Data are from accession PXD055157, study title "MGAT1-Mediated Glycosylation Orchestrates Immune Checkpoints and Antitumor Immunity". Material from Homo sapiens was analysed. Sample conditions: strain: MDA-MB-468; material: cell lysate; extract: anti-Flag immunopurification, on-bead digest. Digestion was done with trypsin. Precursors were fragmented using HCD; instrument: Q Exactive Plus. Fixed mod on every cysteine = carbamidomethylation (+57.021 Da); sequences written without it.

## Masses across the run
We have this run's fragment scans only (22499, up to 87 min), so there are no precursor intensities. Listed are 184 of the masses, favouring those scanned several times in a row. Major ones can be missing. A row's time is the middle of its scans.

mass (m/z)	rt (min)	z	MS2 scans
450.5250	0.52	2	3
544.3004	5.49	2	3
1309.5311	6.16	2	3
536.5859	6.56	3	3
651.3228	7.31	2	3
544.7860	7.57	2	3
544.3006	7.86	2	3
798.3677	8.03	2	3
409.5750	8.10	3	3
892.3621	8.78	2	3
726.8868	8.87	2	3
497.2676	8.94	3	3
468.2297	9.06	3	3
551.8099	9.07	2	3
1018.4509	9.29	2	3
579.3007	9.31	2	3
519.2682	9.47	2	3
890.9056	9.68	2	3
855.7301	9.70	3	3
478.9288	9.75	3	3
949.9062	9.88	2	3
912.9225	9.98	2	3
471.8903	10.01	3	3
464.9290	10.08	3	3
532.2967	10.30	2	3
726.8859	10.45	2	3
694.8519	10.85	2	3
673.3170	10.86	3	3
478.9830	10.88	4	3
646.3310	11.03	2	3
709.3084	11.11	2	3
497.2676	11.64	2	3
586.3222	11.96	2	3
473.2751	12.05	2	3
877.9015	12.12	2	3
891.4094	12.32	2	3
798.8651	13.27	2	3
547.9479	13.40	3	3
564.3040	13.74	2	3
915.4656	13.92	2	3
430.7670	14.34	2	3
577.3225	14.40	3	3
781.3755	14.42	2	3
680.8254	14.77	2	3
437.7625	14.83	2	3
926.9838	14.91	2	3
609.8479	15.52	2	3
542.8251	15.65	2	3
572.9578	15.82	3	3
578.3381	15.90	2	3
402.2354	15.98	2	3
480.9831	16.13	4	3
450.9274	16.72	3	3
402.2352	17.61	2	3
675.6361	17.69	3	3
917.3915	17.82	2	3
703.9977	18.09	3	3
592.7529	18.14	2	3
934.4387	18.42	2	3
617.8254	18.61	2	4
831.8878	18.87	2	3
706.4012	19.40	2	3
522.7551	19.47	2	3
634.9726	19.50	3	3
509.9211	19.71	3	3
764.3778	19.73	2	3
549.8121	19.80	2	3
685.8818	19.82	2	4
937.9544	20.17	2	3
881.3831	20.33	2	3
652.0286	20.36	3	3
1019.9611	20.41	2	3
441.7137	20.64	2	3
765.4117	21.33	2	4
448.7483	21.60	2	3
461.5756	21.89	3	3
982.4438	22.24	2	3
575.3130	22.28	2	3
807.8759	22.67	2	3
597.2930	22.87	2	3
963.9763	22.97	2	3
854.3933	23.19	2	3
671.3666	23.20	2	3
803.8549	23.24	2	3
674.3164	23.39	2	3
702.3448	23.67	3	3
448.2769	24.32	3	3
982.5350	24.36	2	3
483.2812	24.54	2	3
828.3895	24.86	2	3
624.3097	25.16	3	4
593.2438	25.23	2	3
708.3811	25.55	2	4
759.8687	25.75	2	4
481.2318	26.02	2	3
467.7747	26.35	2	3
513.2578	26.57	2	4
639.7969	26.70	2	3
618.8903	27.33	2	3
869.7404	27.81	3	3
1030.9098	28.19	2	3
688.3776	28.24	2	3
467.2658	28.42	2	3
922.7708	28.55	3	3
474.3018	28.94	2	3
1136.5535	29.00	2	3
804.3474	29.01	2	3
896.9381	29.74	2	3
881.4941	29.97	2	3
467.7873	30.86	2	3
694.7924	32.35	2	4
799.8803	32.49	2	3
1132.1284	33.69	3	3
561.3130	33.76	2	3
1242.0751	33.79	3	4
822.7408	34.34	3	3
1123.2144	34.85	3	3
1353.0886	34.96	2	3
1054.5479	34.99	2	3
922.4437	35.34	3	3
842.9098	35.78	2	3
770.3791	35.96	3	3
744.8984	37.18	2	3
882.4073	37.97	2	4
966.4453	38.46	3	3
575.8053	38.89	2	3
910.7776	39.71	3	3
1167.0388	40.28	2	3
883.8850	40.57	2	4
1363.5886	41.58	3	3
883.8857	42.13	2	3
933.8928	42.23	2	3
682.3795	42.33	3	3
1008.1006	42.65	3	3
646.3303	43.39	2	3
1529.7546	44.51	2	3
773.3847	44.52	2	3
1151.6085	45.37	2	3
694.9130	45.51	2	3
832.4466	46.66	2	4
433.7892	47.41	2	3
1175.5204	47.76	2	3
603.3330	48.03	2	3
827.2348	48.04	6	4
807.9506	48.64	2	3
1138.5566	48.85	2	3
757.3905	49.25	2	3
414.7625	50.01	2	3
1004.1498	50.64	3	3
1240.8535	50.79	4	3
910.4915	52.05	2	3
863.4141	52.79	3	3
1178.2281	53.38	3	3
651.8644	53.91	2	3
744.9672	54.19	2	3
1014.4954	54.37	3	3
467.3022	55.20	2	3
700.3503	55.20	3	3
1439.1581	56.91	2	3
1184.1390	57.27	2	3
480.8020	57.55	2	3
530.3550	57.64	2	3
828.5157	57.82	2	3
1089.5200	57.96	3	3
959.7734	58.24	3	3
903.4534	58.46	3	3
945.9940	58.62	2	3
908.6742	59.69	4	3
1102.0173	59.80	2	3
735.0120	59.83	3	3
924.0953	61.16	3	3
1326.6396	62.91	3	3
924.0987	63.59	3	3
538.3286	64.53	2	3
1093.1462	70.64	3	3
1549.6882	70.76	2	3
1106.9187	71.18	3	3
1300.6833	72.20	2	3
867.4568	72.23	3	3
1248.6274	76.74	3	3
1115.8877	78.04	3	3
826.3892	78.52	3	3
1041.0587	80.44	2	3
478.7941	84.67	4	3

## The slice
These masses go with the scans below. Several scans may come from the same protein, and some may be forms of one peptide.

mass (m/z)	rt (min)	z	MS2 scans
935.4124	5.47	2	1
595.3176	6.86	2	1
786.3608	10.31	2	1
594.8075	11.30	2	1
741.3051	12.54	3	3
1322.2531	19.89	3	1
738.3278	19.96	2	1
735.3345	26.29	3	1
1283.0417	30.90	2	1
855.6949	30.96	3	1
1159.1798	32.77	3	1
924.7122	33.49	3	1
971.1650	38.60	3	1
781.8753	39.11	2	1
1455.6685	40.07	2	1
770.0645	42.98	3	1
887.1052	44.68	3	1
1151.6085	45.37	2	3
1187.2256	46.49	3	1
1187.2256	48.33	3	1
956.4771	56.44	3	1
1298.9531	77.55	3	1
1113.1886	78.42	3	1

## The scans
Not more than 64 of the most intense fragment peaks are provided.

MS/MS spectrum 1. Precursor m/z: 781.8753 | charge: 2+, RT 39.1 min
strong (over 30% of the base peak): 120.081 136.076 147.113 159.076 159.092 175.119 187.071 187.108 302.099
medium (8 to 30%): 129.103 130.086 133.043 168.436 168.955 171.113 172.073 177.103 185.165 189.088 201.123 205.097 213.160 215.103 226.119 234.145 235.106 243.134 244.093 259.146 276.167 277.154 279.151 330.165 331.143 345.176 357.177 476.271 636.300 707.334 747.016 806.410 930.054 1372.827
Putative IDs:
1) GEDVDQLVACIESK - almost certain, 99%
Protein: Pyridoxal-dependent decarboxylase domain-containing protein 1 (PDXDC1, Q6P996)
Ions assigned:
129.103 → y1-H2O
130.086 → y1-NH3
133.043 → immonium C(cam)
147.113 → y1
159.076 → a2
187.071 → b2
234.145 → y2
302.099 → b3
330.165 → int IES
331.143 → int VAC
345.176 → y3-H2O
357.177 → int DQL
476.271 → y4
636.300 → y5
707.334 → y6
806.410 → y7

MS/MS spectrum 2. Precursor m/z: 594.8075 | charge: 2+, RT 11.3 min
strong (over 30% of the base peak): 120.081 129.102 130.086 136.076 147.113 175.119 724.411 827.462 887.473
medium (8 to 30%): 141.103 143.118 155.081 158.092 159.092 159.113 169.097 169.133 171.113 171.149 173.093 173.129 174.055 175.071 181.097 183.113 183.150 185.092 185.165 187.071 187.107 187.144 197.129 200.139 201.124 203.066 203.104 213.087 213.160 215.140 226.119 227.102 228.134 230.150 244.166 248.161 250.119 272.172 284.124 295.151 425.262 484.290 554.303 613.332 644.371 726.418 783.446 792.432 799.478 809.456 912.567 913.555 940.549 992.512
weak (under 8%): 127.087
Putative IDs:
1) DSVYGLELHR - almost certain, 99%
Protein: Spindlin-4 (SPIN4, Q56A73)
Ions assigned:
136.076 → immonium Y
158.092 → y1-NH3
175.071 → a2
175.119 → y1
203.066 → b2
284.124 → b3-H2O
295.151 → y2-NH3
425.262 → y3
554.303 → y4
724.411 → y6
887.473 → y7

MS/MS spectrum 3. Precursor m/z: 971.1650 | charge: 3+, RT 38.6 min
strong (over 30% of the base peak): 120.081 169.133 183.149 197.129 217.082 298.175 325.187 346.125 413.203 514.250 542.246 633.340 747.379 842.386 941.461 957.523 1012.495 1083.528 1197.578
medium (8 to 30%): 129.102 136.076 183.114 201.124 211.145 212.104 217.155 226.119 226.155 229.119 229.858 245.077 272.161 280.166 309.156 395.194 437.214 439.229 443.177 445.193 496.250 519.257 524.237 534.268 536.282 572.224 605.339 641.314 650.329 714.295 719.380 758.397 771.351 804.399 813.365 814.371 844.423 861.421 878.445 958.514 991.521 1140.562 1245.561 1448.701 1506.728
Putative IDs:
1) KPSEEEAAVAAGGPPGGPQVNPIPVTDEVV - highly likely, 90%
Protein: Cytochrome b-245 light chain (CYBA, P13498)
Ions assigned:
212.104 → int GGP
217.155 → y2
226.155 → b2
280.166 → int PVT-H2O
298.175 → int PVT
309.156 → int GGPP
325.187 → int PQV
346.125 → int SEE
413.203 → int PVTD
437.214 → int PGGPQ
439.229 → int PQVN
443.177 → int PSEE
445.193 → int VTDE
534.268 → int PPGGPQ
536.282 → int PQVNP
542.246 → int PVTDE
572.224 → int PSEEE
641.314 → int PVTDEV
758.397 → y7
771.351 → b7
842.386 → b8
941.461 → b9
1012.495 → b10
1083.528 → b11
1140.562 → b12
1197.578 → b13
1448.701 → b16

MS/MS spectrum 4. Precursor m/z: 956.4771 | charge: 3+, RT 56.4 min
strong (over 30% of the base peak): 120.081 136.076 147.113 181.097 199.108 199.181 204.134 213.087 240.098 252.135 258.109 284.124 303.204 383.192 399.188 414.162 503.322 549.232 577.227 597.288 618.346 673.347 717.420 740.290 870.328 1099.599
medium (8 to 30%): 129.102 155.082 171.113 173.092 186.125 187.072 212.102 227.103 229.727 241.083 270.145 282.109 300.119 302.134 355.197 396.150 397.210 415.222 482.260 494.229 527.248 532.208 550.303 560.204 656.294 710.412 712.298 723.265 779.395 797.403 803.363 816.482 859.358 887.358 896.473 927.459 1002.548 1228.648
Putative IDs:
1) IIPDSNYYFPTAEQEPGEVVDSLVGK - highly likely, 90%
Protein: Spindlin-4 (SPIN4, Q56A73)
Ions assigned:
120.081 → immonium F
129.102 → y1-H2O
136.076 → immonium Y
147.113 → y1
186.125 → y2-H2O
199.181 → a2
204.134 → y2
252.135 → int PTA-H2O
270.145 → int PTA
282.109 → int PDS-H2O
284.124 → int EPG
300.119 → int PDS
302.134 → int TAE
303.204 → y3
383.192 → int PGEV
399.188 → int PTAE
414.162 → int PDSN
415.222 → int VDSL
482.260 → int PGEVV
503.322 → y5
527.248 → int PTAEQ
550.303 → y11^2+
577.227 → int PDSNY
597.288 → int PGEVVD
618.346 → y6
656.294 → int PTAEQE
717.420 → y7
740.290 → int PDSNYY
816.482 → y8
1002.548 → y10
1099.599 → y11
1228.648 → y12

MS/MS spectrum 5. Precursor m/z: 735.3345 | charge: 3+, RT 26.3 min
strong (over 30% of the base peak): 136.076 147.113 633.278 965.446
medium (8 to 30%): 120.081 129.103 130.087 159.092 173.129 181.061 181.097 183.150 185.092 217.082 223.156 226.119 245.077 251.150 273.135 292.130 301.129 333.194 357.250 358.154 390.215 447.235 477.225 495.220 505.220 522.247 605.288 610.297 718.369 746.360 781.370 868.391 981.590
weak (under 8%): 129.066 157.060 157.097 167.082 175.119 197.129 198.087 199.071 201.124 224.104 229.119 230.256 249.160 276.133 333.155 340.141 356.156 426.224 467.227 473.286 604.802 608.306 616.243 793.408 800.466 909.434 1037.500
Putative IDs:
1) HYGFQLYQSDPSGNYGGWK - almost certain, 99%
Protein: Proteasome subunit alpha type-4 (PSMA4, P25789)
Ions assigned:
120.081 → immonium F
129.103 → y1-H2O
130.087 → y1-NH3
136.076 → immonium Y
147.113 → y1
157.097 → int PS-CO
159.092 → immonium W
167.082 → int PS-H2O
185.092 → int PS
273.135 → a2
276.133 → int FQ
292.130 → int YQ
301.129 → b2
333.155 → int GFQ
333.194 → y2
340.141 → b3-H2O
356.156 → int PSGN
358.154 → b3
390.215 → y3
447.235 → y4
477.225 → a4
505.220 → b4
610.297 → y5
616.243 → b5-NH3
633.278 → b5
718.369 → a6
746.360 → b6
781.370 → y7
868.391 → y8
909.434 → b7
965.446 → y9
1037.500 → b8

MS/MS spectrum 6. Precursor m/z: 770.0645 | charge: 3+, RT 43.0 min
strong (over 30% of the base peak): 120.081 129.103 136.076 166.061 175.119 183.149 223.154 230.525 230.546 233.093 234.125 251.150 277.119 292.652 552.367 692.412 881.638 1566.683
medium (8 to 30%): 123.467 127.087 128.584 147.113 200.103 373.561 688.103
Putative IDs: none found

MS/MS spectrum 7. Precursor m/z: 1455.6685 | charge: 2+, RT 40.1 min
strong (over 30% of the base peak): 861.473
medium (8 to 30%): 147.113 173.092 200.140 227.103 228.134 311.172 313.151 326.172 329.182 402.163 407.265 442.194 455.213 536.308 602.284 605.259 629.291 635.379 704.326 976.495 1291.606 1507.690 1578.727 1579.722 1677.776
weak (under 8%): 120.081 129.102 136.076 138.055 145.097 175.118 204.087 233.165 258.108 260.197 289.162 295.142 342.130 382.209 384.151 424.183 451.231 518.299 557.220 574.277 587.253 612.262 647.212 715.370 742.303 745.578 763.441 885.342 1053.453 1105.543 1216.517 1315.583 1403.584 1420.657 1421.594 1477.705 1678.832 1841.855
Putative IDs:
1) NLTANDPSQEYVASEGEEDPEVEFLK - almost certain, 99%
Protein: Corepressor interacting with RBPJ 1 (CIR1, Q86X95)
Ions assigned:
120.081 → immonium F
129.102 → y1-H2O
136.076 → immonium Y
145.097 → int TA-CO
147.113 → y1
173.092 → int TA
200.140 → a2
227.103 → int PE
228.134 → b2
258.108 → int QE
260.197 → y2
295.142 → int PSQ-H2O
311.172 → b3-H2O
313.151 → int PSQ
326.172 → int PEV
329.182 → b3
342.130 → int EDP
382.209 → b4-H2O
402.163 → int TAND
407.265 → y3
442.194 → int PSQE
455.213 → int PEVE
518.299 → y4-H2O
536.308 → y4
602.284 → int PEVEF
605.259 → int PSQEY
612.262 → b6-NH3
629.291 → b6
635.379 → y5
704.326 → int PSQEYV
715.370 → int PEVEFL
861.473 → y7
976.495 → y8
1053.453 → b10-NH3
1105.543 → y9
1216.517 → b11-NH3
1291.606 → y11
1315.583 → b12-NH3
1420.657 → y12
1507.690 → y13
1578.727 → y14
1579.722 → y14 iso1
1677.776 → y15

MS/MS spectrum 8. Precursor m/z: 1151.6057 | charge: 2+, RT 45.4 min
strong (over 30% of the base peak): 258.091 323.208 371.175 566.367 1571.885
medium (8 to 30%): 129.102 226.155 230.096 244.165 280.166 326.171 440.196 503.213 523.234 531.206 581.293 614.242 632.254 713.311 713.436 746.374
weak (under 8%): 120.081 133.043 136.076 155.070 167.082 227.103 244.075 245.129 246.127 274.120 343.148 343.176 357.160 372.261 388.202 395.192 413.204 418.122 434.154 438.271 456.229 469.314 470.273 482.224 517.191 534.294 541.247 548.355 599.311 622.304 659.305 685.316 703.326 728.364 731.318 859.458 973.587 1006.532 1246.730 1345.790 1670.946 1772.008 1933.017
Putative IDs:
1) PCICTVPEVSSVFIFPPKPK - almost certain, 99%
Ions assigned:
120.081 → immonium F
129.102 → y1-H2O
133.043 → immonium C(cam)
226.155 → y2-H2O
227.103 → int PE
230.096 → a2
244.165 → y2
245.129 → int FP
246.127 → int CI-CO
258.091 → b2
274.120 → int CI
323.208 → int PPK
326.171 → int VPE
343.176 → a3
371.175 → b3
372.261 → y3
413.204 → int PEVS
434.154 → int CIC
469.314 → y4
470.273 → int FPPK
503.213 → a4
531.206 → b4
566.367 → y5
614.242 → b5-H2O
632.254 → b5
703.326 → a6
713.311 → b6-H2O
713.436 → y6
731.318 → b6
973.587 → y8
1246.730 → y11
1345.790 → y12
1571.885 → y14
1670.946 → y15
1772.008 → y16

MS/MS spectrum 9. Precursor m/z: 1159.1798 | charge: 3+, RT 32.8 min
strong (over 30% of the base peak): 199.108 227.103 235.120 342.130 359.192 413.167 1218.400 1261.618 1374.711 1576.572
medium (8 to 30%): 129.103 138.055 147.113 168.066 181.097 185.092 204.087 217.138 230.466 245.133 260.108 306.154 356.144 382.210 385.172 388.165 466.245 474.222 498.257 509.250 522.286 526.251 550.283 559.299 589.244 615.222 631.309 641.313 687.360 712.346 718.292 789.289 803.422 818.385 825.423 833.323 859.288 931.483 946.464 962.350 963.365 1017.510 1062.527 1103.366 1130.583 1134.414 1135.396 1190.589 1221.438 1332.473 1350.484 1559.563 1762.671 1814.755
Putative IDs:
1) MLPHAPGVQMQAIPEDAIPEESGDEDEDDPDK - almost certain, 99%
Protein: Histone deacetylase 1 (HDAC1, Q13547)
Ions assigned:
129.103 → y1-H2O
147.113 → y1
199.108 → int PE-CO
217.138 → a2
227.103 → int PE
235.120 → int PH
245.133 → b2
260.108 → int QM
306.154 → int PHA
342.130 → int PED
356.144 → int PEE
359.192 → y3
382.210 → int PGVQ
388.165 → int QMQ
413.167 → int PEDA
466.245 → b9^2+
474.222 → y4
522.286 → a5
526.251 → int PEDAI
550.283 → b5
559.299 → int PHAPGV
589.244 → y5
615.222 → int PEESGD
631.309 → b12^2+
718.292 → y6
803.422 → b8
833.323 → y7
931.483 → b9
962.350 → y8
1062.527 → b10
1134.414 → y10
1190.589 → b11
1221.438 → y11
1261.618 → b12
1332.473 → y12-H2O
1350.484 → y12
1374.711 → b13
1559.563 → y14-NH3
1576.572 → y14

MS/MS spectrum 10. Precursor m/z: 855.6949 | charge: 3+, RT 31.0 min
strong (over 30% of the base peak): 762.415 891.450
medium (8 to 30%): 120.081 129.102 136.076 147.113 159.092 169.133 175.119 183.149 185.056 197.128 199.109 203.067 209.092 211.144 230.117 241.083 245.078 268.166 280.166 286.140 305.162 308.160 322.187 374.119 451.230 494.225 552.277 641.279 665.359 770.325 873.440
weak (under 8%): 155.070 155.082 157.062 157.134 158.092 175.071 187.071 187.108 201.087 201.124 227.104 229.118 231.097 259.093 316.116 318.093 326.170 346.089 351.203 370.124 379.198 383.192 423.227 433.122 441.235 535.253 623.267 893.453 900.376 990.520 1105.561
Putative IDs:
1) EPVADEEEEDSDDDVEPITEFR - almost certain, 99%
Protein: Methylosome subunit pICln (CLNS1A, P54105)
Ions assigned:
120.081 → immonium F
158.092 → y1-NH3
169.133 → int PV-CO
175.071 → int DS-CO
175.119 → y1
183.149 → int PI-CO
185.056 → int DS-H2O
187.071 → int AD
197.128 → int PV
199.109 → a2
201.124 → int VE-CO
203.067 → int DS
209.092 → b2-H2O
211.144 → int PI
227.104 → b2
229.118 → int VE
231.097 → int TE
241.083 → int EE-H2O
245.078 → int DE
259.093 → int EE
268.166 → int PVA
286.140 → int VAD
305.162 → y2-NH3
308.160 → b3-H2O
316.116 → int ADE
318.093 → int DSD
322.187 → y2
326.170 → b3
346.089 → int DDD
374.119 → int DEE
379.198 → b4-H2O
383.192 → int PVAD
433.122 → int DSDD
441.235 → int EPIT
451.230 → y3
494.225 → b5-H2O
535.253 → y4-NH3
552.277 → y4
623.267 → b6-H2O
641.279 → b6
665.359 → y5
762.415 → y6
770.325 → b7
873.440 → y7-H2O
891.450 → y7
990.520 → y8
1105.561 → y9

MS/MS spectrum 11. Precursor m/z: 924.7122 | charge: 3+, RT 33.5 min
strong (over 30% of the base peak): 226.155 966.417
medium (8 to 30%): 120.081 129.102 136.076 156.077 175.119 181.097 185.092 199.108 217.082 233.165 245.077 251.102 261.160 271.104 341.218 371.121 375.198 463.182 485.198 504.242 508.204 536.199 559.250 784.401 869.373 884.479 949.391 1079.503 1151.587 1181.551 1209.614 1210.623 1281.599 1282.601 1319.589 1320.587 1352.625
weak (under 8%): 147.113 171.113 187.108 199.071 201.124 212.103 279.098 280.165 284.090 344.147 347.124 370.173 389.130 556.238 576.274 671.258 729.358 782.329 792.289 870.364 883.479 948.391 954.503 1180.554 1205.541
Putative IDs:
1) DYEDGM[Oxidation]EVDTTPTVAGQFEDADVDH - highly likely, 90%
Protein: Methylosome subunit pICln (CLNS1A, P54105)
Ions assigned:
120.081 → immonium F
136.076 → immonium Y
156.077 → y1
251.102 → a2
271.104 → y2
279.098 → b2
370.173 → y3
485.198 → y4
556.238 → y5
671.258 → y6

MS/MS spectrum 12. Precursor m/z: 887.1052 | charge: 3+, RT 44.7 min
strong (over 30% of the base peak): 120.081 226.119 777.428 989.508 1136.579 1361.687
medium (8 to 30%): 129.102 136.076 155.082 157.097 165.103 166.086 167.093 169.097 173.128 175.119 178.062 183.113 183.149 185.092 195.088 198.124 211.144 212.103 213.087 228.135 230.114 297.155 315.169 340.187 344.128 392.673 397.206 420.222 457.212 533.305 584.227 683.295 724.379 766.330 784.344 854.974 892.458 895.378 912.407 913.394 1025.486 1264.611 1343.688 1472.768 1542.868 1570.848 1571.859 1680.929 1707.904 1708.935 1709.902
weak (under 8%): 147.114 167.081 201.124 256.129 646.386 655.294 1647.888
Putative IDs:
1) GHNGW[Dioxidation]VTQIATTPQFPDMILSASR - highly likely, 85%
Protein: Small ribosomal subunit protein RACK1 (RACK1, P63244)
Ions assigned:
120.081 → immonium F
167.093 → a2
173.128 → int VT-CO
175.119 → y1
183.113 → int VT-H2O
185.092 → int PD-CO
195.088 → b2
198.124 → int PQ-CO
201.124 → int VT
212.103 → int TQ-H2O
213.087 → int PD
226.119 → int PQ
230.114 → int TQ
344.128 → int PDM
392.673 → b7^2+
420.222 → y4
457.212 → int PDMI
533.305 → y5
584.227 → b5
646.386 → y6
655.294 → a6
683.295 → b6
766.330 → b7-H2O
777.428 → y7
784.344 → b7
892.458 → y8
895.378 → b8-NH3
912.407 → b8
989.508 → y9
1025.486 → b9
1136.579 → y10
1343.688 → y12-H2O
1361.687 → y12

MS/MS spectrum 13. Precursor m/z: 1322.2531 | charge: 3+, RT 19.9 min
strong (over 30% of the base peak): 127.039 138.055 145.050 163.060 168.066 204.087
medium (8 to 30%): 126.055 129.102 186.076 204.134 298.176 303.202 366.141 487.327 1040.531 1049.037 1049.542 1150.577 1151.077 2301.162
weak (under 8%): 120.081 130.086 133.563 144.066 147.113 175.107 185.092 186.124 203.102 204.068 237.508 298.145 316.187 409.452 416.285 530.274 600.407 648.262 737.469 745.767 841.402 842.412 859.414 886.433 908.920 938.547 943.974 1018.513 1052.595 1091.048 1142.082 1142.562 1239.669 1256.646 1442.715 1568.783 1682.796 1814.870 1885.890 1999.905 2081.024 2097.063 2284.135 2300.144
Putative IDs: not identified

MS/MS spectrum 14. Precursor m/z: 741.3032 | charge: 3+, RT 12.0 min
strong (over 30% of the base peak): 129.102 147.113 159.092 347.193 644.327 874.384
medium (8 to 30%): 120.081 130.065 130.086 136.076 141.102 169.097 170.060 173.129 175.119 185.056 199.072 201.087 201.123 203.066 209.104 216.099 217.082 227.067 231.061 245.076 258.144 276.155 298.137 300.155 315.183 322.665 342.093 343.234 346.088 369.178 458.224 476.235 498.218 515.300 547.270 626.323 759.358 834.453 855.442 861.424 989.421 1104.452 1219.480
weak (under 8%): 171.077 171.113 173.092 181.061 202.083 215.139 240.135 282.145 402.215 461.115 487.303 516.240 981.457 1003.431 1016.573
Putative IDs:
1) KWSLEDDDDDEDDPAEAEK - almost certain, 99%
Protein: Probable ATP-dependent RNA helicase DDX46 (DDX46, Q7L014)
Ions assigned:
129.102 → y1-H2O
130.086 → y1-NH3
141.102 → int PA-CO
147.113 → y1
159.092 → immonium W
169.097 → int PA
173.092 → int AE-CO
173.129 → int SL-CO
201.087 → int AE
201.123 → int SL
203.066 → int DD-CO
217.082 → int ED-CO
227.067 → int ED-H2O
231.061 → int DD
245.076 → int ED
258.144 → y2-H2O
276.155 → y2
315.183 → b2
322.665 → y6^2+
346.088 → int DDD
347.193 → y3
369.178 → int PAEA
402.215 → b3
458.224 → y4-H2O
461.115 → int DDDD
476.235 → y4
487.303 → a4
498.218 → int PAEAE
515.300 → b4
547.270 → y5
626.323 → b5-H2O
644.327 → y6
759.358 → b6
874.384 → b7
989.421 → b8
1003.431 → y9
1104.452 → b9
1219.480 → b10

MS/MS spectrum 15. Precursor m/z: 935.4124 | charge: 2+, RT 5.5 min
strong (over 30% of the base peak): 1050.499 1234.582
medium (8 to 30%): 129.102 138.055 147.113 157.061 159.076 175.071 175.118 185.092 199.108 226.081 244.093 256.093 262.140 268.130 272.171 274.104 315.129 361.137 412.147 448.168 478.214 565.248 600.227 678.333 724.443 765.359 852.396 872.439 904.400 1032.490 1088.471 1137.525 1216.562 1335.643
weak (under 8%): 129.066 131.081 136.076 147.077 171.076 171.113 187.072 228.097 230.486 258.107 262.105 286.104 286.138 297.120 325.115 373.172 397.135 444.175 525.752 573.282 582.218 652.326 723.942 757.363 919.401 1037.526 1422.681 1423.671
Putative IDs:
1) SSSADSTPSPTSSLSSEDK - almost certain, 99%
Protein: Protein Daple (CCDC88C, Q9P219)
Ions assigned:
129.102 → y1-H2O
131.081 → int SA-CO
147.077 → a2
147.113 → y1
157.061 → b2-H2O
159.076 → int SA
171.113 → int TP-CO
175.071 → b2
185.092 → int PS
187.072 → int AD
199.108 → int TP
244.093 → b3-H2O
256.093 → int SAD-H2O
262.105 → b3
262.140 → y2
268.130 → int STP-H2O
274.104 → int SAD
286.138 → int STP
315.129 → b4-H2O
361.137 → int SSAD
373.172 → y3-H2O
448.168 → b5
478.214 → y4
525.752 → y10^2+
565.248 → y5
678.333 → y6
765.359 → y7
852.396 → y8
1032.490 → y10-H2O
1050.499 → y10
1137.525 → y11
1216.562 → y12-H2O
1234.582 → y12
1335.643 → y13

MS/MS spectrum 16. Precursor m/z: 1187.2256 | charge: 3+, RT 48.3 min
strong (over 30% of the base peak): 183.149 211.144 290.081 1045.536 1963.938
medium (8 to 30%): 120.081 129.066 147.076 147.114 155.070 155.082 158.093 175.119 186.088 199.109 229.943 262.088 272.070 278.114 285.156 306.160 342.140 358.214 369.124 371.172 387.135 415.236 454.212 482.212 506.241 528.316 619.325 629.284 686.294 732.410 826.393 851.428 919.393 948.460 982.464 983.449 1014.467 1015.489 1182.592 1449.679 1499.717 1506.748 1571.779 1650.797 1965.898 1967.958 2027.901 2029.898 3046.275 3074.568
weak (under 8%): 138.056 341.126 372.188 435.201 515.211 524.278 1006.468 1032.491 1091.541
Putative IDs:
1) ECPLFGLSGINASSVPTDGSGPSM[Oxidation]HPSELIAEMR - highly likely, 90%
Protein: Corepressor interacting with RBPJ 1 (CIR1, Q86X95)
Ions assigned:
120.081 → immonium F
155.082 → int GP
158.093 → y1-NH3
175.119 → y1
183.149 → int PL-CO
186.088 → int NA
199.109 → int PT
211.144 → int PL
262.088 → a2
272.070 → b2-H2O
285.156 → int GIN
290.081 → b2
306.160 → y2
358.214 → int PLF
369.124 → b3-H2O
372.188 → int SGIN
387.135 → b3
415.236 → int PLFG
435.201 → y3
482.212 → b4-H2O
506.241 → y4
515.211 → int PTDGSG
528.316 → int PLFGL
619.325 → y5
686.294 → b6-H2O
732.410 → y6
982.464 → y19-CH4SO^2+
1014.467 → y19^2+
1045.536 → y9
1182.592 → y10
1506.748 → y14-CH4SO
1650.797 → y16-CH4SO

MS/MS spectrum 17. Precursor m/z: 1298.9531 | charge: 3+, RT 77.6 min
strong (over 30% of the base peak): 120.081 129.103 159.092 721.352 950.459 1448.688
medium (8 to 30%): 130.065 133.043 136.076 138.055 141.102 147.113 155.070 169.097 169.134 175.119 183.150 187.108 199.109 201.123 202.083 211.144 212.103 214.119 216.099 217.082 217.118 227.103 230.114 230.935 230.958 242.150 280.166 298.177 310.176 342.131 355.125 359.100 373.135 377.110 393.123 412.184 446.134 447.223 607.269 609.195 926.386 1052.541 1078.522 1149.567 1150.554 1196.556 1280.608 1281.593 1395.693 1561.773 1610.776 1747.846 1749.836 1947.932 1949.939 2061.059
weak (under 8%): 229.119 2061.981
Putative IDs:
1) DTCSYVNVEDVSGAISHLSLGEIPAMAQPFVSSEER - highly likely, 90%
Protein: Isoform GN-1 of Glycogenin-1 (GYG1, P46976-2)
Ions assigned:
120.081 → immonium F
133.043 → immonium C(cam)
136.076 → immonium Y
141.102 → int PA-CO
169.097 → int PA
175.119 → y1
183.150 → int IP-CO
187.108 → int VS
201.123 → int IS
211.144 → int IP
214.119 → int VN
216.099 → int SGA
217.082 → b2
229.119 → int VE
242.150 → int GAI
359.100 → b3-H2O
377.110 → b3
446.134 → b4-H2O
607.269 → y5
609.195 → b5-H2O
950.459 → y8
1078.522 → y9
1149.567 → y10
1280.608 → y11
1448.688 → y13
1561.773 → y14
1747.846 → y16
1947.932 → y18
2061.059 → y19

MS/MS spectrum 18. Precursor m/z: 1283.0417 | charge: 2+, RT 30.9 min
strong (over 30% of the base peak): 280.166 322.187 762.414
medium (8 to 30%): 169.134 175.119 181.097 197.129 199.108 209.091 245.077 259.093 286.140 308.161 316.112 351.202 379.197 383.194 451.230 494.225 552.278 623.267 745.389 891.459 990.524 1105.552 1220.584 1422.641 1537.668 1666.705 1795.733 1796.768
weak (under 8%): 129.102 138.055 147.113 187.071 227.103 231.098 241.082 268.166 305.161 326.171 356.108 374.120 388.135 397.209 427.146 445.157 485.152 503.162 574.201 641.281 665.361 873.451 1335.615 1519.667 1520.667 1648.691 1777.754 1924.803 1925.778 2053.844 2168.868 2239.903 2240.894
The same neutral mass as scan 10, in a different charge state and at about the same time. Recurring here: that scan's y2, y3, y4, y5, y6, y7, y8 and y9.
Putative IDs:
1) EPVADEEEEDSDDDVEPITEFR - almost certain, 99%
Protein: Methylosome subunit pICln (CLNS1A, P54105)
Ions assigned:
169.134 → int PV-CO
175.119 → y1
187.071 → int AD
197.129 → int PV
199.108 → a2
209.091 → b2-H2O
227.103 → b2
231.098 → int TE
241.082 → int EE-H2O
245.077 → int DE
259.093 → int EE
268.166 → int PVA
286.140 → int VAD
305.161 → y2-NH3
308.161 → b3-H2O
316.112 → int ADE
322.187 → y2
326.171 → b3
356.108 → int DEE-H2O
374.120 → int DEE
379.197 → b4-H2O
383.194 → int PVAD
388.135 → int EEE
397.209 → b4
445.157 → int ADEE
451.230 → y3
494.225 → b5-H2O
503.162 → int DEEE
552.278 → y4
623.267 → b6-H2O
641.281 → b6
665.361 → y5
745.389 → y6-NH3
762.414 → y6
873.451 → y7-H2O
891.459 → y7
990.524 → y8
1105.552 → y9
1220.584 → y10
1335.615 → y11
1422.641 → y12
1519.667 → y13-H2O
1520.667 → y13-H2O iso1
1537.668 → y13
1648.691 → y14-H2O
1666.705 → y14
1777.754 → y15-H2O
1795.733 → y15
1924.803 → y16
2053.844 → y17
2168.868 → y18
2239.903 → y19
2240.894 → y19 iso1

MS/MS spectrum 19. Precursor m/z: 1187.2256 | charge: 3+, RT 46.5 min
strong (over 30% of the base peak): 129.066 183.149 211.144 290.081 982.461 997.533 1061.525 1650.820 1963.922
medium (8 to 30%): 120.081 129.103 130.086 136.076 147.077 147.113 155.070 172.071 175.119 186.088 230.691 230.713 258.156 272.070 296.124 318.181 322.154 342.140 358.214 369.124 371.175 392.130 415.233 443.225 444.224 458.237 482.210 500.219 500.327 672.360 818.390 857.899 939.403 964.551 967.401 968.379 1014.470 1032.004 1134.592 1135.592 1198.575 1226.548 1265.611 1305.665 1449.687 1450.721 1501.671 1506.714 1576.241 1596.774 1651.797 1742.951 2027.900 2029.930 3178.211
Same precursor as scan 16, but 2 min earlier. A modification may sit on another residue here, which would move the fragments between the two sites. Shared peaks include scan 16's b2, y1 and y19^2+.
Putative IDs:
1) ECPLFGLSGINASSVPTDGSGPSMHPSELIAEM[Oxidation]R - about even, 60%
Protein: Corepressor interacting with RBPJ 1 (CIR1, Q86X95), if the peptide is right
Ions assigned:
120.081 → immonium F
175.119 → y1
258.156 → y2-CH4SO
272.070 → b2-H2O
290.081 → b2
318.181 → int LFG
322.154 → y2
358.214 → int PLF
369.124 → b3-H2O
371.175 → int CPL
415.233 → int PLFG
458.237 → y4-CH4SO
482.210 → b4-H2O
500.219 → b4
857.899 → y16^2+
982.461 → y19-CH4SO^2+
997.533 → y9-CH4SO
1014.470 → y19^2+
1061.525 → y9
1134.592 → y10-CH4SO
1135.592 → y10-CH4SO iso1
1198.575 → y10
1963.922 → y19-CH4SO
2027.900 → y19
2029.930 → b21-NH3

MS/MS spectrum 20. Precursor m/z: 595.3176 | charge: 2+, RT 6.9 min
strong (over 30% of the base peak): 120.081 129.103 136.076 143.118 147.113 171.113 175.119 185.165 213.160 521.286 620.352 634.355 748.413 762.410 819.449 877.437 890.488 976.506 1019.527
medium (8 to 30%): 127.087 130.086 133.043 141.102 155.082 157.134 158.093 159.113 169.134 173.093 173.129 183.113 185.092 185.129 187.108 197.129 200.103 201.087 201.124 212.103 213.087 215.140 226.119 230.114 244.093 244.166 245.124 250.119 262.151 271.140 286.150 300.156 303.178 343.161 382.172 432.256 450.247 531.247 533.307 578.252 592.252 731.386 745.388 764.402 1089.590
Putative IDs:
1) AVEAAQVAFQR - highly likely, 90%
Protein: Retinaldehyde dehydrogenase 3 (ALDH1A3, P47895)
Ions assigned:
120.081 → immonium F
143.118 → a2
158.093 → y1-NH3
171.113 → b2
175.119 → y1
271.140 → int AAQ
286.150 → y2-NH3
300.156 → b3
303.178 → y2
450.247 → y3
521.286 → y4
620.352 → y5
731.386 → y6-NH3
748.413 → y6
819.449 → y7
890.488 → y8
1019.527 → y9

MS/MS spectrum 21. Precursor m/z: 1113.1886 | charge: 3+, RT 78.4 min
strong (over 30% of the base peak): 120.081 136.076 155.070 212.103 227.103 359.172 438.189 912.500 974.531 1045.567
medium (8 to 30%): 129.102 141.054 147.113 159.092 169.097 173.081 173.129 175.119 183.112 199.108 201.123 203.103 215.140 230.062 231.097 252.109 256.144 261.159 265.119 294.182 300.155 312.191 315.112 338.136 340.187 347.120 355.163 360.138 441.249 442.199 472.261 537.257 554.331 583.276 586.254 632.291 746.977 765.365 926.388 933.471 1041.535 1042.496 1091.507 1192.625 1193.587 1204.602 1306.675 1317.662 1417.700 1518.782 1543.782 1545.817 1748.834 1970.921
Putative IDs:
1) NHWVIDFYAPWCGPCQNFAPEFELLAR - highly likely, 90%
Protein: DnaJ homolog subfamily C member 10 (DNAJC10, Q8IXB1)
Ions assigned:
120.081 → immonium F
136.076 → immonium Y
159.092 → immonium W
175.119 → y1
252.109 → b2
315.112 → int CGP
438.189 → b3
537.257 → b4
765.365 → b6
974.531 → y8
1045.567 → y9
1192.625 → y10
1306.675 → y11
1417.700 → y12-NH3
1748.834 → y15
Probably co-isolated: GSDSPAADVEIEYVTEEPEIYEPNFIFFK (3+), giving y1 147.113, y2 294.182, b4 347.120, y3 441.249, y4 554.331, y7 912.500, y8 1041.535, y9 1204.602, y12 1543.782

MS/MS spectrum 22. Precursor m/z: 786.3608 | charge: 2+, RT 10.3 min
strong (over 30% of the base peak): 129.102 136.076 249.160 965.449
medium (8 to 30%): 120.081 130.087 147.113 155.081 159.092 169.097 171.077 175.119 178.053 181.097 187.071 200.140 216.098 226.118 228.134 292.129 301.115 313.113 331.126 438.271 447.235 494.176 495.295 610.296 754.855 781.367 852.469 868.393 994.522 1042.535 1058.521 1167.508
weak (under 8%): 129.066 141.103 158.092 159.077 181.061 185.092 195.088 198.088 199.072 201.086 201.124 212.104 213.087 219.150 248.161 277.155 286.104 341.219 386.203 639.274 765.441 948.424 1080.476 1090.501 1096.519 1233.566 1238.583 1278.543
Compared with scan 5, the neutral mass is about 632.27 Da lighter. The peaks in common include scan 5's y1, y4, y5, y7, y8 and y9. Moved by the same mass: scan 5's b7 to 277.155 (b2 here).
Putative IDs:
1) LYQSDPSGNYGGWK - almost certain, 99%
Protein: Proteasome subunit alpha type-4 (PSMA4, P25789)
Ions assigned:
129.102 → y1-H2O
130.087 → y1-NH3
136.076 → immonium Y
147.113 → y1
159.092 → immonium W
185.092 → int PS
198.088 → int QS-H2O
213.087 → int DP
216.098 → int QS
249.160 → a2
277.155 → b2
292.129 → int YQ
313.113 → int QSD-H2O
331.126 → int QSD
447.235 → y4
610.296 → y5
781.367 → y7
868.393 → y8
948.424 → y9-NH3
965.449 → y9
1080.476 → y10
1167.508 → y11
1278.543 → y12-NH3

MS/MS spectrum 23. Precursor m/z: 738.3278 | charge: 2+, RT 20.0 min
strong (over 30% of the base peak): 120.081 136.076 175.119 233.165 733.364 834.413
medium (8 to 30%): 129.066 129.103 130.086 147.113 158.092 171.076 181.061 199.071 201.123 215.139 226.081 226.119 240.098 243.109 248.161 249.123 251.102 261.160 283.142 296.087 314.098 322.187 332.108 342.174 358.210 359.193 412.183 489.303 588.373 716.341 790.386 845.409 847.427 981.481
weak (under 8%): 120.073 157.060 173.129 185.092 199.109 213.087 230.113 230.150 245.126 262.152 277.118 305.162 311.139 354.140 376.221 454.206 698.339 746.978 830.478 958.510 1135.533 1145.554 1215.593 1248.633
Putative IDs:
1) ESDYFTPQGEFR - almost certain, 99%
Protein: Dolichyl-diphosphooligosaccharide--protein glycosyltransferase subunit STT3B (STT3B, Q8TCJ2)
Ions assigned:
120.081 → immonium F
136.076 → immonium Y
158.092 → y1-NH3
175.119 → y1
199.071 → b2-H2O
199.109 → int TP
226.119 → int PQ
249.123 → int FT
277.118 → int EF
283.142 → int PQG
305.162 → y2-NH3
311.139 → int YF
314.098 → b3-H2O
322.187 → y2
332.108 → b3
412.183 → int PQGE
716.341 → y6-NH3
733.364 → y6
834.413 → y7
981.481 → y8
Probably co-isolated: FLEQQNQVLQTK (2+), giving y1 147.113, y2 248.161, b2 261.160, y3 376.221, y4 489.303, y5 588.373, y7 830.478

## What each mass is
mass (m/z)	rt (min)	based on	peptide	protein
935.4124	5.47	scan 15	SSSADSTPSPTSSLSSEDK	CCDC88C
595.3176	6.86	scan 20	AVEAAQVAFQR	ALDH1A3
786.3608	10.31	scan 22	LYQSDPSGNYGGWK	PSMA4
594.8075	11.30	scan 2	DSVYGLELHR	SPIN4
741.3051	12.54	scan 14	KWSLEDDDDDEDDPAEAEK	DDX46
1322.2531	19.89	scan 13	unknown	-
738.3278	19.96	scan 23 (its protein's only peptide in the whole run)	ESDYFTPQGEFR	STT3B (rests on one peptide)
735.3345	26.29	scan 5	HYGFQLYQSDPSGNYGGWK	PSMA4
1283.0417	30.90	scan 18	EPVADEEEEDSDDDVEPITEFR	CLNS1A
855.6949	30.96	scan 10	EPVADEEEEDSDDDVEPITEFR	CLNS1A
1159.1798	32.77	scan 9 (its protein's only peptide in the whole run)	MLPHAPGVQMQAIPEDAIPEESGDEDEDDPDK	HDAC1 (rests on one peptide)
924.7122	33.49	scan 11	DYEDGM[Oxidation]EVDTTPTVAGQFEDADVDH	CLNS1A
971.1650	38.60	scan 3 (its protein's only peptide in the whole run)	KPSEEEAAVAAGGPPGGPQVNPIPVTDEVV	CYBA (rests on one peptide)
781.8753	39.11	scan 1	GEDVDQLVACIESK	PDXDC1
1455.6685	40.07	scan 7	NLTANDPSQEYVASEGEEDPEVEFLK	CIR1
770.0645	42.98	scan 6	unknown	-
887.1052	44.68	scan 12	GHNGW[Dioxidation]VTQIATTPQFPDMILSASR	RACK1
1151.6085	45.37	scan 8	PCICTVPEVSSVFIFPPKPK	-
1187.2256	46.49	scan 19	ECPLFGLSGINASSVPTDGSGPSMHPSELIAEM[Oxidation]R (uncertain)	CIR1, if the peptide is right
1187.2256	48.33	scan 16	ECPLFGLSGINASSVPTDGSGPSM[Oxidation]HPSELIAEMR	CIR1
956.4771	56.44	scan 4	IIPDSNYYFPTAEQEPGEVVDSLVGK	SPIN4
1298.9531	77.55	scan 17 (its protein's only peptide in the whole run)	DTCSYVNVEDVSGAISHLSLGEIPAMAQPFVSSEER	GYG1 (rests on one peptide)
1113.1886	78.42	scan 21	NHWVIDFYAPWCGPCQNFAPEFELLAR	DNAJC10

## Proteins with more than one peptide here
- Scans 2 and 4: 2 peptides of Spindlin-4 (SPIN4, Q56A73). These scans cover residues 82-91 and 178-203 of its 249 residues.
- Scans 5 and 22: 2 peptides of Proteasome subunit alpha type-4 (PSMA4, P25789). These scans cover residues 142-160 of its 261 residues.
- Scans 7 and 16: 2 peptides of Corepressor interacting with RBPJ 1 (CIR1, Q86X95). These scans cover residues 142-175 and 189-214 of its 450 residues. Scan 19 may belong here too.
- Scans 10, 11 and 18: 2 peptides of Methylosome subunit pICln (CLNS1A, P54105). These scans cover residues 92-113 and 213-237 of its 237 residues.